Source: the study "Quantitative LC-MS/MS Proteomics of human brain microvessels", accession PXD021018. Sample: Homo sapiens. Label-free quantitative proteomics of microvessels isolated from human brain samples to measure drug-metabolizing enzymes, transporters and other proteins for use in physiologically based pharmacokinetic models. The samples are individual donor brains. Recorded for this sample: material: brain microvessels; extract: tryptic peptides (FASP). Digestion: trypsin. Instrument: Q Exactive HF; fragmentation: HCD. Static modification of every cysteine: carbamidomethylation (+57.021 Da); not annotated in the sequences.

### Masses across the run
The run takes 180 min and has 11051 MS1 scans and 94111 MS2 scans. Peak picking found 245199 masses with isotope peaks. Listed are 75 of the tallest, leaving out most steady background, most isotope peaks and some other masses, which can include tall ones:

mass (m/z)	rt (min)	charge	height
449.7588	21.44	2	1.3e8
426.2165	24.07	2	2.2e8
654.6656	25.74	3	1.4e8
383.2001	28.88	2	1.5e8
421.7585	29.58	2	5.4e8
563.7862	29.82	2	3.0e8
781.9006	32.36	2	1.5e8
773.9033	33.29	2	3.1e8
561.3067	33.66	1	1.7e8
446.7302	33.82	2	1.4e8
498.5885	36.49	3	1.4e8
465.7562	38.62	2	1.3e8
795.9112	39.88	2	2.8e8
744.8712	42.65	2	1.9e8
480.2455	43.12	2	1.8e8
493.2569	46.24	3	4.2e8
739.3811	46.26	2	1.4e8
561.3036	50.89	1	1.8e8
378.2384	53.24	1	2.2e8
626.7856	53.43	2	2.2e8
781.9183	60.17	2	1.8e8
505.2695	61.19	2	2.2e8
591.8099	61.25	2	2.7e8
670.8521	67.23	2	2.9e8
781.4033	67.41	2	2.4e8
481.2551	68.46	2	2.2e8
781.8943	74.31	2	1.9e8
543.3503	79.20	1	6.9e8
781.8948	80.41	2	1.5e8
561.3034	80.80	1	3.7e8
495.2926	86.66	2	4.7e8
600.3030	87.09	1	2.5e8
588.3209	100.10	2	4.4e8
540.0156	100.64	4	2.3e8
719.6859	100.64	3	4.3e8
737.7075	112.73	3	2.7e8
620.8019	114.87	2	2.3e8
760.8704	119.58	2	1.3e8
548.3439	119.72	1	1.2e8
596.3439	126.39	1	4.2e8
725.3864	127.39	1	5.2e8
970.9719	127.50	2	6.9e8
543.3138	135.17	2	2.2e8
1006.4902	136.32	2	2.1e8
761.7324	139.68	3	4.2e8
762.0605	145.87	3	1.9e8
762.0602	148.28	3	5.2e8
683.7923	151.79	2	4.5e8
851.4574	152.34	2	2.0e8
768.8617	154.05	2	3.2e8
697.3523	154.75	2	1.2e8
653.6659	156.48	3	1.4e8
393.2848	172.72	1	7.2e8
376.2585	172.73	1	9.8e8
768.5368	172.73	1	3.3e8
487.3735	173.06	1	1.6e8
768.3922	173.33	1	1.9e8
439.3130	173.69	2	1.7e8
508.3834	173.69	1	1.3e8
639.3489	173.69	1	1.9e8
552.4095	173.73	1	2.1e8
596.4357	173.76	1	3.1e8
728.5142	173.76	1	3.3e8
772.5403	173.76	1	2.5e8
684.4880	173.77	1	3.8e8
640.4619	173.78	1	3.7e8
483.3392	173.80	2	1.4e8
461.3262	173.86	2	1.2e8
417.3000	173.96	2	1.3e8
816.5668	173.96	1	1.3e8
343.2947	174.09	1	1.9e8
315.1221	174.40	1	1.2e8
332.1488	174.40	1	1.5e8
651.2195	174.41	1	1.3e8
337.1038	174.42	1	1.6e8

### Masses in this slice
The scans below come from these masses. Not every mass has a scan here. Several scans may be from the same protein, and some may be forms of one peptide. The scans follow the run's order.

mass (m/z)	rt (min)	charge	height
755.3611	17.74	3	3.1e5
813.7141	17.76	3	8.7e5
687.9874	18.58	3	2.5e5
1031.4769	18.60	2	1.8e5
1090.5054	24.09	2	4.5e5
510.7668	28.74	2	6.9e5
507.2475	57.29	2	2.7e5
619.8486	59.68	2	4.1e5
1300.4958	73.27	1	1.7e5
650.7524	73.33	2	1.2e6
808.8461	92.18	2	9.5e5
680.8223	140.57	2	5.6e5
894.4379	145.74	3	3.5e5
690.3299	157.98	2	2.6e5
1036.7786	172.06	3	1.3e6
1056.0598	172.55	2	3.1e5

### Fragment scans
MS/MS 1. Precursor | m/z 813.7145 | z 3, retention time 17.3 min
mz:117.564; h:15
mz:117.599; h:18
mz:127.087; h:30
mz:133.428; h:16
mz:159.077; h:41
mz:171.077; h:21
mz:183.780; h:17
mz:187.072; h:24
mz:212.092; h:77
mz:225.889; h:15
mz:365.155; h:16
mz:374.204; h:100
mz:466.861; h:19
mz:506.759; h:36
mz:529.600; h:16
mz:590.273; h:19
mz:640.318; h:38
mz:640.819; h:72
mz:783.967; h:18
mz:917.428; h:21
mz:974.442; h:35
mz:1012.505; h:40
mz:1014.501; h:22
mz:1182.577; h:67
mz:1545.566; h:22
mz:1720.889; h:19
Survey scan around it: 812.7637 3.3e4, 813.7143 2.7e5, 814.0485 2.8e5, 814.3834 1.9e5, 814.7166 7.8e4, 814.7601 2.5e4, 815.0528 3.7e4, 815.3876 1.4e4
What each peak is: 374.204 -> y4, 1012.505 -> y11, 506.759 -> y11++, 1182.577 -> y13, 640.318 -> y14++, 187.072 -> b2, 159.077 -> a2, 171.077 -> internal P[Oxidation]G, 590.273 -> internal P[Oxidation]GPQGH
Leading candidate: GEP[Oxidation]GPQGHAGAQGPP[Oxidation]GPP[Oxidation]GINGSP[Oxidation]GGK
Confidence: unlikely

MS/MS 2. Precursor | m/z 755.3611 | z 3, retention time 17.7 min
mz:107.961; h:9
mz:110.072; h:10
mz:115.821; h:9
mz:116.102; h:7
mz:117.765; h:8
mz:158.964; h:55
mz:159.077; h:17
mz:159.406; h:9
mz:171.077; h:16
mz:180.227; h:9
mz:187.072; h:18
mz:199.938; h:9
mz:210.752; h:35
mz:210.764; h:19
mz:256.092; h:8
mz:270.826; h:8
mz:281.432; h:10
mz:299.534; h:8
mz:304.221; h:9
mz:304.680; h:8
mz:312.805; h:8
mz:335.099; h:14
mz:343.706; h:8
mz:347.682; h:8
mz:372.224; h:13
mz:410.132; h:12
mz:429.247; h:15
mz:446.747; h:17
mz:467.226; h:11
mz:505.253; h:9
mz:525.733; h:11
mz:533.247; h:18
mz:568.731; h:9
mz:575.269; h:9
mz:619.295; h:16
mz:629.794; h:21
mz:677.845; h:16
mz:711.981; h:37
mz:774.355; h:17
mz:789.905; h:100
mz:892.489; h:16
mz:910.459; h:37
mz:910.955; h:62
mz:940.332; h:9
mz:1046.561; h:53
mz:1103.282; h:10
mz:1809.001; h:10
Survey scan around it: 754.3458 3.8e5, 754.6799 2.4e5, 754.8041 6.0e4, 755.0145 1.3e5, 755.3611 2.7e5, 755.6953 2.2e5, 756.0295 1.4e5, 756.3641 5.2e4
What each peak is: 372.224 -> y4, 429.247 -> y5, 892.489 -> y10, 446.747 -> y10++, 1046.561 -> y12, 789.905 -> y18++, 910.459 -> y21++, 187.072 -> b2, 159.077 -> a2, 533.247 -> internal P[Oxidation]GAPGH, 110.072 -> imm. H, 910.955 -> y21++ isotope
Leading candidate: GENGSP[Oxidation]GAP[Oxidation]GAPGHPGPP[Oxidation]GPVGPAGK
Confidence: unlikely
Other possibilities: GENGSP[Oxidation]GAPGAP[Oxidation]GHPGPP[Oxidation]GPVGPAGK [unlikely]
These differ only in where the modification sits.

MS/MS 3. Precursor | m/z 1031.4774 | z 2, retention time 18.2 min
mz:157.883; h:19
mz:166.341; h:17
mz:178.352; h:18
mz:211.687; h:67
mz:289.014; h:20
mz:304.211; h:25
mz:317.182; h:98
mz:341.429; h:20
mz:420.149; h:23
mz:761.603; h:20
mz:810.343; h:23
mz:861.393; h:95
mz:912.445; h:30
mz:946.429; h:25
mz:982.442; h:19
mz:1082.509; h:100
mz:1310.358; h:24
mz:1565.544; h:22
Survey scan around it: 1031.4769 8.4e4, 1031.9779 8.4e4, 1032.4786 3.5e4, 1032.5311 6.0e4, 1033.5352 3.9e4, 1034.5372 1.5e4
What each peak is: 317.182 -> y3, 912.445 -> y10, 1082.509 -> y12, 861.393 -> y19++, 946.429 -> y21++
Leading candidate: GLP[Oxidation]GPP[Oxidation]GSNGNP[Oxidation]GPP[Oxidation]GPSGSP[Oxidation]GK
Confidence: unlikely

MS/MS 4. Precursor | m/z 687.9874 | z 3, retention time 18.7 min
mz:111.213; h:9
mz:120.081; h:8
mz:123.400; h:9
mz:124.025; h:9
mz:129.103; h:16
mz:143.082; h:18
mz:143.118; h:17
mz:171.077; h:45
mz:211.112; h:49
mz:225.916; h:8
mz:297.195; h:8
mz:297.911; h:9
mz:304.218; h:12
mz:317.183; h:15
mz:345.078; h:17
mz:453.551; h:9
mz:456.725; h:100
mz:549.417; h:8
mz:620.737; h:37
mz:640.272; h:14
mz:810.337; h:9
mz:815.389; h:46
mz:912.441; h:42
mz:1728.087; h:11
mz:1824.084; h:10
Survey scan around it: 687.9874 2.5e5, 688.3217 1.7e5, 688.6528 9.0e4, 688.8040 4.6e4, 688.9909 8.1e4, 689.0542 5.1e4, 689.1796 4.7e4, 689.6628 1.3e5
What each peak is: 317.183 -> y3, 815.389 -> y9, 912.441 -> y10, 456.725 -> y10++, 129.103 -> y1-H2O, 143.118 -> a2, 143.082 -> internal P[Oxidation]G-CO, 171.077 -> internal P[Oxidation]G
Leading candidate: GLP[Oxidation]GPP[Oxidation]GSNGNP[Oxidation]GPP[Oxidation]GPSGSP[Oxidation]GK
Confidence: unlikely

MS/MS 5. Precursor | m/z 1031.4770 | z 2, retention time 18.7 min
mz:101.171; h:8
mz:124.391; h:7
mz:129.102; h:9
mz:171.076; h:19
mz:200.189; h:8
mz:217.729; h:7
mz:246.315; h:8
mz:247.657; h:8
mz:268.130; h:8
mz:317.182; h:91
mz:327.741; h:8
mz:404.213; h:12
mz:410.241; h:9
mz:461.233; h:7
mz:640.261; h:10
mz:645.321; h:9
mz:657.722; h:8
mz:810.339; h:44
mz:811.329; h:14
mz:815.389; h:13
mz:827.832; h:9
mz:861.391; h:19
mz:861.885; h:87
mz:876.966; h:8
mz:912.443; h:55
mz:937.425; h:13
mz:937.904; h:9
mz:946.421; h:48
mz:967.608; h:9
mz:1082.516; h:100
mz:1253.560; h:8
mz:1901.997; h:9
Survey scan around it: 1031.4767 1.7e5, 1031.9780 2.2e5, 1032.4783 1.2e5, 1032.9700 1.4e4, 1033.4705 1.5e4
What each peak is: 317.182 -> y3, 404.213 -> y4, 461.233 -> y5, 645.321 -> y7, 815.389 -> y9, 912.443 -> y10, 1082.516 -> y12, 1253.560 -> y14, 861.391 -> y19++, 946.421 -> y21++, 129.102 -> y1-H2O, 937.425 -> y21-H2O++, 937.904 -> y21-NH3++, 171.076 -> internal P[Oxidation]G, 268.130 -> internal P[Oxidation]GP
Leading candidate: GLP[Oxidation]GPP[Oxidation]GSNGNP[Oxidation]GPP[Oxidation]GPSGSP[Oxidation]GK
Confidence: unlikely

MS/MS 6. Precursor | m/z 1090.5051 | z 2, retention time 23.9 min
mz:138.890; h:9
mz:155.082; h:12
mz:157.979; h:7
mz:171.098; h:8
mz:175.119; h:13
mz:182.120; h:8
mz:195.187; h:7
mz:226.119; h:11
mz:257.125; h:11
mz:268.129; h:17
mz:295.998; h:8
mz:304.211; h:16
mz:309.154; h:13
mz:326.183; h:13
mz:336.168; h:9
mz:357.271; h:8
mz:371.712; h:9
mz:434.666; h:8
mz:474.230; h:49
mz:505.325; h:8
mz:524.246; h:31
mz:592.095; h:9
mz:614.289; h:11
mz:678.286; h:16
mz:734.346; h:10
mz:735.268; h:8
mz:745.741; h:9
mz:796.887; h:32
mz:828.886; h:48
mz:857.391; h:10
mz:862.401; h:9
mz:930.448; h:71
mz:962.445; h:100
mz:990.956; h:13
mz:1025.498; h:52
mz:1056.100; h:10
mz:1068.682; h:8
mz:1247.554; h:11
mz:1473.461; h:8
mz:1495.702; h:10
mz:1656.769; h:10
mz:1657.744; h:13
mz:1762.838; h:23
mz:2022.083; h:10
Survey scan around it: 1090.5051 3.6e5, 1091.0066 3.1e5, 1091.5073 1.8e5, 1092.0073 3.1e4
What each peak is: 175.119 -> y1, 474.230 -> y4, 678.286 -> y6, 1656.769 -> y17, 828.886 -> y17++, 857.391 -> y18++, 962.445 -> y20++, 990.956 -> y21++, 257.125 -> b4, 524.246 -> b7, 734.346 -> b9, 862.401 -> b11, 614.289 -> y6-CH4SO, 1025.498 -> y10-CH4SO, 1495.702 -> y16-CH4SO, 796.887 -> y17-CH4SO++, 1762.838 -> y19-CH4SO, 930.448 -> y20-CH4SO++, 336.168 -> b5-H2O, 155.082 -> internal GP, 226.119 -> internal AGP, 268.129 -> internal GPP[Oxidation]
Leading candidate: GAAGPP[Oxidation]GPP[Oxidation]GAAGTP[Oxidation]GLQGM[Oxidation]P[Oxidation]GER
Confidence: unlikely

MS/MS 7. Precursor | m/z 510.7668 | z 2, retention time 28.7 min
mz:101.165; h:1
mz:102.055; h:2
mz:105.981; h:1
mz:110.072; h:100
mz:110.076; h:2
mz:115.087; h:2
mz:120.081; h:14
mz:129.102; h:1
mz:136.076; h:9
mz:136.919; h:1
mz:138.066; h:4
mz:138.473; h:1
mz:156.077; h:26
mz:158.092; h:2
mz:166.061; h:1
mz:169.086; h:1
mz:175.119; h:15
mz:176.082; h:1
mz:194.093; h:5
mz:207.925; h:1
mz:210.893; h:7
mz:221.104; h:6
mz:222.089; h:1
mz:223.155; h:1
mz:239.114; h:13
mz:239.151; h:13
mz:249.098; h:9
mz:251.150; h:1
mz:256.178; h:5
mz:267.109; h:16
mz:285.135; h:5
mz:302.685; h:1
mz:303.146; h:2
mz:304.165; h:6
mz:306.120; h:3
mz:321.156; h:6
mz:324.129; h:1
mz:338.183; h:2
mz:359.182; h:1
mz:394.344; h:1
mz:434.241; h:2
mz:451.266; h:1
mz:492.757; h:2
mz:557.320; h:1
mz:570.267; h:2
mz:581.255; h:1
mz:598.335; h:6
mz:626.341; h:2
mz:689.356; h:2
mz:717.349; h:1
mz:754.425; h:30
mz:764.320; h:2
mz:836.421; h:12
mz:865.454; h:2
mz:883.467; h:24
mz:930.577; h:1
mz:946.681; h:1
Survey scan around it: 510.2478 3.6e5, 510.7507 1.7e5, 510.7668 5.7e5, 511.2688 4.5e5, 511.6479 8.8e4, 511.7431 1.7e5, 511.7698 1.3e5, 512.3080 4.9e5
What each peak is: 175.119 -> y1, 338.183 -> y2, 451.266 -> y3, 598.335 -> y4, 754.425 -> y6, 883.467 -> y7, 267.109 -> b2, 324.129 -> b3, 570.267 -> b5, 158.092 -> y1-NH3, 321.156 -> y2-NH3, 434.241 -> y3-NH3, 865.454 -> y7-H2O, 249.098 -> b2-H2O, 306.120 -> b3-H2O, 239.114 -> a2, 304.165 -> internal GVF, 102.055 -> imm. E, 110.072 -> imm. H, 120.081 -> imm. F, 136.076 -> imm. Y
Leading candidate: HEGVFIYR
Confidence: confident

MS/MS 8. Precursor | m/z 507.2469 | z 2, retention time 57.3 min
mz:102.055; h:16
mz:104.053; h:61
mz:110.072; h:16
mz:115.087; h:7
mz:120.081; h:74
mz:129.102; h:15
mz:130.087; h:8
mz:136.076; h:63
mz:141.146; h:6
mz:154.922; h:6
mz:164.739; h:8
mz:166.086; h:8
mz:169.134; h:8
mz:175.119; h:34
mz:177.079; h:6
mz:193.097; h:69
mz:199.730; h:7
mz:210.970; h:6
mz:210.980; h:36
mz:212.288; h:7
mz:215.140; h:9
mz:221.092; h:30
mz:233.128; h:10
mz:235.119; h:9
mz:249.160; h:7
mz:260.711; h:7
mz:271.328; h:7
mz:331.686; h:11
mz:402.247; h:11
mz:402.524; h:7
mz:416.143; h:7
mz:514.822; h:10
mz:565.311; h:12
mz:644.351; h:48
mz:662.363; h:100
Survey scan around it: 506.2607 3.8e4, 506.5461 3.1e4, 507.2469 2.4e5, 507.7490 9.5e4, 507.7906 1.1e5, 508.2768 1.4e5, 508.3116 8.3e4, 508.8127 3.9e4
What each peak is: 175.119 -> y1, 402.247 -> y3, 565.311 -> y4, 662.363 -> y5, 331.686 -> y5++, 221.092 -> b2, 193.097 -> a2, 104.053 -> imm. M, 136.076 -> imm. Y
Leading candidate: GYMPYLNR
Confidence: confident

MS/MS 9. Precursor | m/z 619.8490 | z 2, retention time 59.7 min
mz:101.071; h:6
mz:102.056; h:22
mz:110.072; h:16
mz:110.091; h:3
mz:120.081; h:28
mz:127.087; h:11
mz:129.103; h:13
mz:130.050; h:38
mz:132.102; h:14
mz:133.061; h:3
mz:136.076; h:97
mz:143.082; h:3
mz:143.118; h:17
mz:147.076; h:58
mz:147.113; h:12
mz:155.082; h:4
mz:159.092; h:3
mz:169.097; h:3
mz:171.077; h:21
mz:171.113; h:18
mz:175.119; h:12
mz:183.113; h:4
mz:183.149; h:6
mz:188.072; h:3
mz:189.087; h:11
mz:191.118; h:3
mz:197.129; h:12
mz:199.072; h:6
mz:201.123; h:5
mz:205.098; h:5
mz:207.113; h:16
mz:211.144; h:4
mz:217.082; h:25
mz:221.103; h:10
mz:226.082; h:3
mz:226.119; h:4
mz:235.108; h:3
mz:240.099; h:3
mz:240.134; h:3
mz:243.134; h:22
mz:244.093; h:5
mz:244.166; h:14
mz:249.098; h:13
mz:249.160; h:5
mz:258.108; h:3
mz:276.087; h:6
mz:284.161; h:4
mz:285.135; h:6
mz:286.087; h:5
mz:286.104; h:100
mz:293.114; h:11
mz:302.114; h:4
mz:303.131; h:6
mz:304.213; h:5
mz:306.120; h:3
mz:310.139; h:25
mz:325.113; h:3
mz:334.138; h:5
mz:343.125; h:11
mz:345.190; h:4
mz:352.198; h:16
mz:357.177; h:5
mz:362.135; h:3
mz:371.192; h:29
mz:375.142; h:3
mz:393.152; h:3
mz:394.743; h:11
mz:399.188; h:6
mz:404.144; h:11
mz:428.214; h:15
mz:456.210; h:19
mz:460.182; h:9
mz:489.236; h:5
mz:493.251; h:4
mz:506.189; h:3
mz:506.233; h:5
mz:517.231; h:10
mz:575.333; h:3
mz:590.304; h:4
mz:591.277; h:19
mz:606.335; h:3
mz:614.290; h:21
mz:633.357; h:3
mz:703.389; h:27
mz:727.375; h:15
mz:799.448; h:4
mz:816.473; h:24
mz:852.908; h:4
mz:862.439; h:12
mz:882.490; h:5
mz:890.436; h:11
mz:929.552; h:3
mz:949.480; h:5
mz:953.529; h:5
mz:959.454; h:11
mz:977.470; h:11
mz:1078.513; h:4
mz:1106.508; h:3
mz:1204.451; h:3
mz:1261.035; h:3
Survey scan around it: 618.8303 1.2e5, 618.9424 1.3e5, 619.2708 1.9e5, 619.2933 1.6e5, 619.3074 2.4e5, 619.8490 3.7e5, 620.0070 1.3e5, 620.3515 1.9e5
What each peak is: 147.076 -> y1, 310.139 -> y2, 211.144 -> b2, 575.333 -> b5, 703.389 -> b6, 352.198 -> b6++, 816.473 -> b7, 929.552 -> b8, 130.050 -> y1-NH3, 293.114 -> y2-NH3, 799.448 -> b7-NH3, 183.149 -> a2, 493.251 -> internal INHQ, 590.304 -> internal PINHQ, 101.071 -> imm. Q, 110.072 -> imm. H, 136.076 -> imm. Y
Leading candidate: LPINHQIIYQ
Confidence: confident

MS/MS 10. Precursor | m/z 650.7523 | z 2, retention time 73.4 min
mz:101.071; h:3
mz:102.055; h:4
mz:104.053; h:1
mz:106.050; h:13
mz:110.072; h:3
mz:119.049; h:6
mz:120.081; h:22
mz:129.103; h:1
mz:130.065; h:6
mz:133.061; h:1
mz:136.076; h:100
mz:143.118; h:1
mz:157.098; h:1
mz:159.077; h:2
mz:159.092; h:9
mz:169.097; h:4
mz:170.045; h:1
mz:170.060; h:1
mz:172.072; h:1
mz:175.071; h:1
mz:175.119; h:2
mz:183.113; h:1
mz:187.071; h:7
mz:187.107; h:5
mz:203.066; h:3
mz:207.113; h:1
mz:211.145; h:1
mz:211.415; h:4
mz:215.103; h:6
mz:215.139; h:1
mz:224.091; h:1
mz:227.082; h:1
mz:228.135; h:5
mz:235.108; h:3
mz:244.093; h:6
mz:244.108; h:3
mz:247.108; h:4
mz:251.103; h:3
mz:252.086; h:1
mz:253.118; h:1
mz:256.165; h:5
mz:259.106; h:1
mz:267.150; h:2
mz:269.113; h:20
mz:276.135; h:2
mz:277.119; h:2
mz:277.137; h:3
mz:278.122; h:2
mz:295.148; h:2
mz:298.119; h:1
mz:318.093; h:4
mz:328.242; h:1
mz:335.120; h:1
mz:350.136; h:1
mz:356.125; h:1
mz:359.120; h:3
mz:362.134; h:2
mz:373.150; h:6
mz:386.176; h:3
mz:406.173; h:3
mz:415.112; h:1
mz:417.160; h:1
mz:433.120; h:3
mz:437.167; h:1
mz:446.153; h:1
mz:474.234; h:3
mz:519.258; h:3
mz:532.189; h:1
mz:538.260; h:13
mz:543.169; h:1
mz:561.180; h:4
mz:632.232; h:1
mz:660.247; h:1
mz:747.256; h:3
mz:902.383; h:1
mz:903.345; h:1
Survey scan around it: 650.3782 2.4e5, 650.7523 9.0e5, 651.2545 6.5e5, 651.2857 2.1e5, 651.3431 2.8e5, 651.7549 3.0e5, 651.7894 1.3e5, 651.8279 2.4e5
What each peak is: 106.050 -> y1, 269.113 -> y2, 215.103 -> b2, 417.160 -> b4, 532.189 -> b5, 660.247 -> b6, 903.345 -> b8, 251.103 -> y2-H2O, 437.167 -> y4-H2O, 187.107 -> a2, 159.077 -> internal GE-CO, 175.071 -> internal DS-CO, 187.071 -> internal GE, 203.066 -> internal DS, 244.093 -> internal DQ, 244.108 -> internal WG, 318.093 -> internal DSD, 350.136 -> internal GEY, 359.120 -> internal DDQ, 373.150 -> internal WGE, 433.120 -> internal DSDD, 446.153 -> internal SDDQ, 101.071 -> imm. Q, 102.055 -> imm. E, 136.076 -> imm. Y, 159.092 -> imm. W
Leading candidate: VDSDDQWGEYS
Confidence: confident

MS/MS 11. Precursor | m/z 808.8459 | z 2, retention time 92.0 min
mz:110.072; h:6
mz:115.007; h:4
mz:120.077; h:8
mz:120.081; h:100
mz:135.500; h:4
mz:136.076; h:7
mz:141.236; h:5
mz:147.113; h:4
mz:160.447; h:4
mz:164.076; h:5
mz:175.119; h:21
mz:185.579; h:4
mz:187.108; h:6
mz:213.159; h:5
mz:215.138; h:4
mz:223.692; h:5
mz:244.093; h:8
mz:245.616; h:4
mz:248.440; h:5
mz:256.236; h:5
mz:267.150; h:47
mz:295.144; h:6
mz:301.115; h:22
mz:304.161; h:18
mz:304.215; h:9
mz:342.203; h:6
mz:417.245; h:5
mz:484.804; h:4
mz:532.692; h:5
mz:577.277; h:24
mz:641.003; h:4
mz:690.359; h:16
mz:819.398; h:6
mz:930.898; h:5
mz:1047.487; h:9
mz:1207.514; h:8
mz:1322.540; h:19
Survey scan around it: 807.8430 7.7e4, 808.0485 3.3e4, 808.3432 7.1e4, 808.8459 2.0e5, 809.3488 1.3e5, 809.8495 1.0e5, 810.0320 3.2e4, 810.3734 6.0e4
What each peak is: 175.119 -> y1, 304.161 -> y2, 417.245 -> y3, 577.277 -> y4, 690.359 -> y5, 819.398 -> y6, 1047.487 -> y8, 1207.514 -> y9, 1322.540 -> y10, 295.144 -> b2, 267.150 -> a2, 244.093 -> internal NE, 120.081 -> imm. F
Leading candidate: FFDCNNEICIER
Confidence: confident

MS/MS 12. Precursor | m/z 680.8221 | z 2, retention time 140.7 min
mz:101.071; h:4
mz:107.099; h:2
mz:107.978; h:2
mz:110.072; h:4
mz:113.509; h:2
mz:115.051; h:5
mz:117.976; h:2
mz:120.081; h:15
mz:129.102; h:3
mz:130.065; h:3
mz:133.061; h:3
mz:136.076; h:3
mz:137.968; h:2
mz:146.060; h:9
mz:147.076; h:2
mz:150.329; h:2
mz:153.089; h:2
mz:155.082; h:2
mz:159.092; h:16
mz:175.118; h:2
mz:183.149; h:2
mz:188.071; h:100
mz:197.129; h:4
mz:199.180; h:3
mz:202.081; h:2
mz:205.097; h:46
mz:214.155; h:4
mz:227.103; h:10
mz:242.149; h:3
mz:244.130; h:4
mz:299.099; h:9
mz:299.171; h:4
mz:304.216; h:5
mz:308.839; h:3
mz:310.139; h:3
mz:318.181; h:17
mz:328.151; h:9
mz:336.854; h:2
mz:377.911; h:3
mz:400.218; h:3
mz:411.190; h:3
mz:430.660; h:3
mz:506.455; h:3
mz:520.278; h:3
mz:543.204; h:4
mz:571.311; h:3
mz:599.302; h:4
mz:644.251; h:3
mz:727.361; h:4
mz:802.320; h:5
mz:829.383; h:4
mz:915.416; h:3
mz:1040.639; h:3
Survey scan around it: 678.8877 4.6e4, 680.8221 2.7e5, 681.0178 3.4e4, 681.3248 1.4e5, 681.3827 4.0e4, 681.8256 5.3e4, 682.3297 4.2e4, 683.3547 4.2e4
What each peak is: 205.097 -> y1, 318.181 -> y2, 115.051 -> b2, 202.081 -> b3, 543.204 -> b6, 644.251 -> b7, 802.320 -> b9, 915.416 -> b10, 299.099 -> b4-H2O, 299.171 -> internal GIQ, 310.139 -> internal PET-H2O, 328.151 -> internal PET, 400.218 -> internal TGIQ, 599.302 -> internal PETTGI, 101.071 -> imm. Q, 159.092 -> imm. W
Leading candidate: GGSDPETTGIQIW
Confidence: confident

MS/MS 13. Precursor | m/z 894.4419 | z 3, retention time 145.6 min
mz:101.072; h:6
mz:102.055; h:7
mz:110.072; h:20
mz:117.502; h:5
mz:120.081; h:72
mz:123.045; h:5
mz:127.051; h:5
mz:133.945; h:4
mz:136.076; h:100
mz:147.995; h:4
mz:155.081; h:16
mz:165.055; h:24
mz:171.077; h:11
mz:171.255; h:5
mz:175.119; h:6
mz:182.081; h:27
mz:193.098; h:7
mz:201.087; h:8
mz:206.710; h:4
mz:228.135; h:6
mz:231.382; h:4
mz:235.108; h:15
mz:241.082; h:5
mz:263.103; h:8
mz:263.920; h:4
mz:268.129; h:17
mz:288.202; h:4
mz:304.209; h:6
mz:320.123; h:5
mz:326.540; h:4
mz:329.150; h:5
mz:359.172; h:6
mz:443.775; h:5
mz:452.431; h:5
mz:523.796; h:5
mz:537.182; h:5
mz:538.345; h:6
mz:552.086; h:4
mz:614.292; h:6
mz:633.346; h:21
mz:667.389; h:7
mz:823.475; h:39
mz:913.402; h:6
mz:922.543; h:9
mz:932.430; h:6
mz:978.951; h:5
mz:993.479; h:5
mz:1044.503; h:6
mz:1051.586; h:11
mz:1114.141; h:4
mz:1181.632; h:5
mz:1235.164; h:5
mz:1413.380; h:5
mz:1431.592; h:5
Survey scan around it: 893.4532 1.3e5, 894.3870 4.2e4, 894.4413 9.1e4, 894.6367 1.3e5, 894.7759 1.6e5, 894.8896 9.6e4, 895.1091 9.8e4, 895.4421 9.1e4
What each peak is: 175.119 -> y1, 288.202 -> y2, 538.345 -> y4, 667.389 -> y5, 823.475 -> y7, 922.543 -> y8, 1051.586 -> y9, 614.292 -> b5, 1044.503 -> b9, 913.402 -> b8-H2O, 102.055 -> imm. E, 110.072 -> imm. H, 120.081 -> imm. F
Leading candidate: TFEHVTSEIGAEEAEEVGVEHLLR
Confidence: probable

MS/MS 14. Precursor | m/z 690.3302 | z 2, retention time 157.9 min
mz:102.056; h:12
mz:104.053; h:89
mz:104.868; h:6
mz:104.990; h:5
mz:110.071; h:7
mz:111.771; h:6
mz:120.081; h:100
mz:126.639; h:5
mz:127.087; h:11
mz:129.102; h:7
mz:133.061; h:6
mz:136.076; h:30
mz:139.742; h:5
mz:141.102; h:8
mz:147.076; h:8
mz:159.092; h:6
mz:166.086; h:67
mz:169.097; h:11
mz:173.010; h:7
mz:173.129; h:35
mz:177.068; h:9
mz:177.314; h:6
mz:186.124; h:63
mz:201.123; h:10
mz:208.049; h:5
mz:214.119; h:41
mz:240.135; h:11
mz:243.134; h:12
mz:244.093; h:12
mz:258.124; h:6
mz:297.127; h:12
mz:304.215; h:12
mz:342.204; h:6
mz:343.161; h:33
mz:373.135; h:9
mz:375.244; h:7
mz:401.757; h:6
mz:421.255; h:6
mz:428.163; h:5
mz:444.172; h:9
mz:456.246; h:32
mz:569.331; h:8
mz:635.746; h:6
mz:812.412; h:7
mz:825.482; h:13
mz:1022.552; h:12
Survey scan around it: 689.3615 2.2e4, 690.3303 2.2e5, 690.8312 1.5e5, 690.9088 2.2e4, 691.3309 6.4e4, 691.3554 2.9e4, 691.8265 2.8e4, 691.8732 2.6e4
What each peak is: 166.086 -> y1, 297.127 -> y2, 214.119 -> b2, 343.161 -> b3, 456.246 -> b4, 569.331 -> b5, 812.412 -> b7, 186.124 -> a2, 243.134 -> internal EL, 244.093 -> internal NE, 342.204 -> internal VEL, 373.135 -> internal NEE, 444.172 -> internal NEEA, 102.056 -> imm. E, 104.053 -> imm. M, 120.081 -> imm. F
Leading candidate: NVELINEEAAMF
Confidence: confident

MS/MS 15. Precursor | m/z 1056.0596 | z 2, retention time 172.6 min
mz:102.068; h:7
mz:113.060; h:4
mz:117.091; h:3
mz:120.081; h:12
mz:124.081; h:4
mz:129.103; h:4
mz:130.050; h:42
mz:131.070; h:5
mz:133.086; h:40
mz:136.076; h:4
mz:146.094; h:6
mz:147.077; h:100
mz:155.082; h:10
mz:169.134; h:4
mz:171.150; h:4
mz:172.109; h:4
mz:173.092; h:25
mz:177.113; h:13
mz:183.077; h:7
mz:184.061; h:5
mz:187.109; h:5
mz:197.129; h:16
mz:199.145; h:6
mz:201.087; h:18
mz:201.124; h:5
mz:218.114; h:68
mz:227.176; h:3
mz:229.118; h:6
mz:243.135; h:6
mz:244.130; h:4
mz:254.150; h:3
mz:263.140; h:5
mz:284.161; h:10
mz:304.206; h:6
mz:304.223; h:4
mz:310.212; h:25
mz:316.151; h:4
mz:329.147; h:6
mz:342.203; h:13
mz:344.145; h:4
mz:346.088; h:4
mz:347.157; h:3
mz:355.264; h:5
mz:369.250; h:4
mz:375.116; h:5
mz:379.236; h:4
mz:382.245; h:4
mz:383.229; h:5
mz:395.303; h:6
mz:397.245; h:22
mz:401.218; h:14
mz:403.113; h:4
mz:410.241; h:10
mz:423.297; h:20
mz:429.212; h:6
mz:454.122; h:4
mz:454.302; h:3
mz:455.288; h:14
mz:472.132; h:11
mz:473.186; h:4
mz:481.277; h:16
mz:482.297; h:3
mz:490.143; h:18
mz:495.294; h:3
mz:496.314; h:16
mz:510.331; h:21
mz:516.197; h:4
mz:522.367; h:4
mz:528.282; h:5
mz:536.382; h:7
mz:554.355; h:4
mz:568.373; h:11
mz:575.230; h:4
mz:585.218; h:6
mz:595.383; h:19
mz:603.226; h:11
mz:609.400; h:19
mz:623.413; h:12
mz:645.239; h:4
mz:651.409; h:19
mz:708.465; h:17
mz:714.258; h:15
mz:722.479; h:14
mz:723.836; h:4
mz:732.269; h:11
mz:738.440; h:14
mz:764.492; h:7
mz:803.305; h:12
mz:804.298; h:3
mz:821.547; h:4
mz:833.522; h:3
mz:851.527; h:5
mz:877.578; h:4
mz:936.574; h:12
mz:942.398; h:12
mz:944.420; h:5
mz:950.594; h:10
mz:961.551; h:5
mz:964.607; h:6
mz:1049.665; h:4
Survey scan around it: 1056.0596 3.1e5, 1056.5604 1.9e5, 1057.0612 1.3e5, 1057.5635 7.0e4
What each peak is: 147.077 -> y1, 218.114 -> y2, 347.157 -> y3, 199.145 -> b2, 383.229 -> b4, 482.297 -> b5, 595.383 -> b6, 708.465 -> b7, 821.547 -> b8, 936.574 -> b9, 1049.665 -> b10, 130.050 -> y1-NH3, 201.087 -> y2-NH3, 329.147 -> y3-H2O, 171.150 -> a2, 454.302 -> a5, 284.161 -> internal VSP, 310.212 -> internal PVL, 342.203 -> internal ILD, 344.145 -> internal DDL, 346.088 -> internal DDD, 375.116 -> internal SGDD, 397.245 -> internal SPVL, 403.113 -> internal GDDD, 423.297 -> internal PVLI, 455.288 -> internal LILD, 473.186 -> internal DDLE, 536.382 -> internal PVLIL, 651.409 -> internal PVLILD
Leading candidate: VVSPVLILDLISGDDDLEAQ
Confidence: confident

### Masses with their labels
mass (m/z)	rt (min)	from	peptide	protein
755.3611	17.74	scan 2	GENGSP[Oxidation]GAP[Oxidation]GAPGHPGPP[Oxidation]GPVGPAGK (only a guess)	COL3A1, if the peptide is right
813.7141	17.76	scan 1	GEP[Oxidation]GPQGHAGAQGPP[Oxidation]GPP[Oxidation]GINGSP[Oxidation]GGK (only a guess)	COL3A1, if the peptide is right
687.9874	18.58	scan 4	GLP[Oxidation]GPP[Oxidation]GSNGNP[Oxidation]GPP[Oxidation]GPSGSP[Oxidation]GK (only a guess)	COL3A1, if the peptide is right
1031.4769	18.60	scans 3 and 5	GLP[Oxidation]GPP[Oxidation]GSNGNP[Oxidation]GPP[Oxidation]GPSGSP[Oxidation]GK (only a guess)	COL3A1, if the peptide is right
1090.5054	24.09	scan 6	GAAGPP[Oxidation]GPP[Oxidation]GAAGTP[Oxidation]GLQGM[Oxidation]P[Oxidation]GER (only a guess)	COL3A1, if the peptide is right
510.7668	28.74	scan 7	HEGVFIYR	FBLL1
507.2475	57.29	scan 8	GYMPYLNR	SWAP70
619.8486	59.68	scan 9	LPINHQIIYQ	PSMD7
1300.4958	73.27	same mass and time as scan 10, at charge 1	VDSDDQWGEYS	BSG
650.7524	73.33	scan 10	VDSDDQWGEYS	BSG
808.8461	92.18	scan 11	FFDCNNEICIER	CMPK1
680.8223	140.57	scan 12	GGSDPETTGIQIW	ATL3
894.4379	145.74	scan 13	TFEHVTSEIGAEEAEEVGVEHLLR	PSMD7
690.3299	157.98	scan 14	NVELINEEAAMF	KPNA6
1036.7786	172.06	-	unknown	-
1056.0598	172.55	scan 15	VVSPVLILDLISGDDDLEAQ	EXOC7

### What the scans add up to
- Scans 9 and 13: 2 peptides of 26S proteasome non-ATPase regulatory subunit 7 (PSMD7, P51665). These scans cover residues 154-177 and 220-229 of its 324 residues.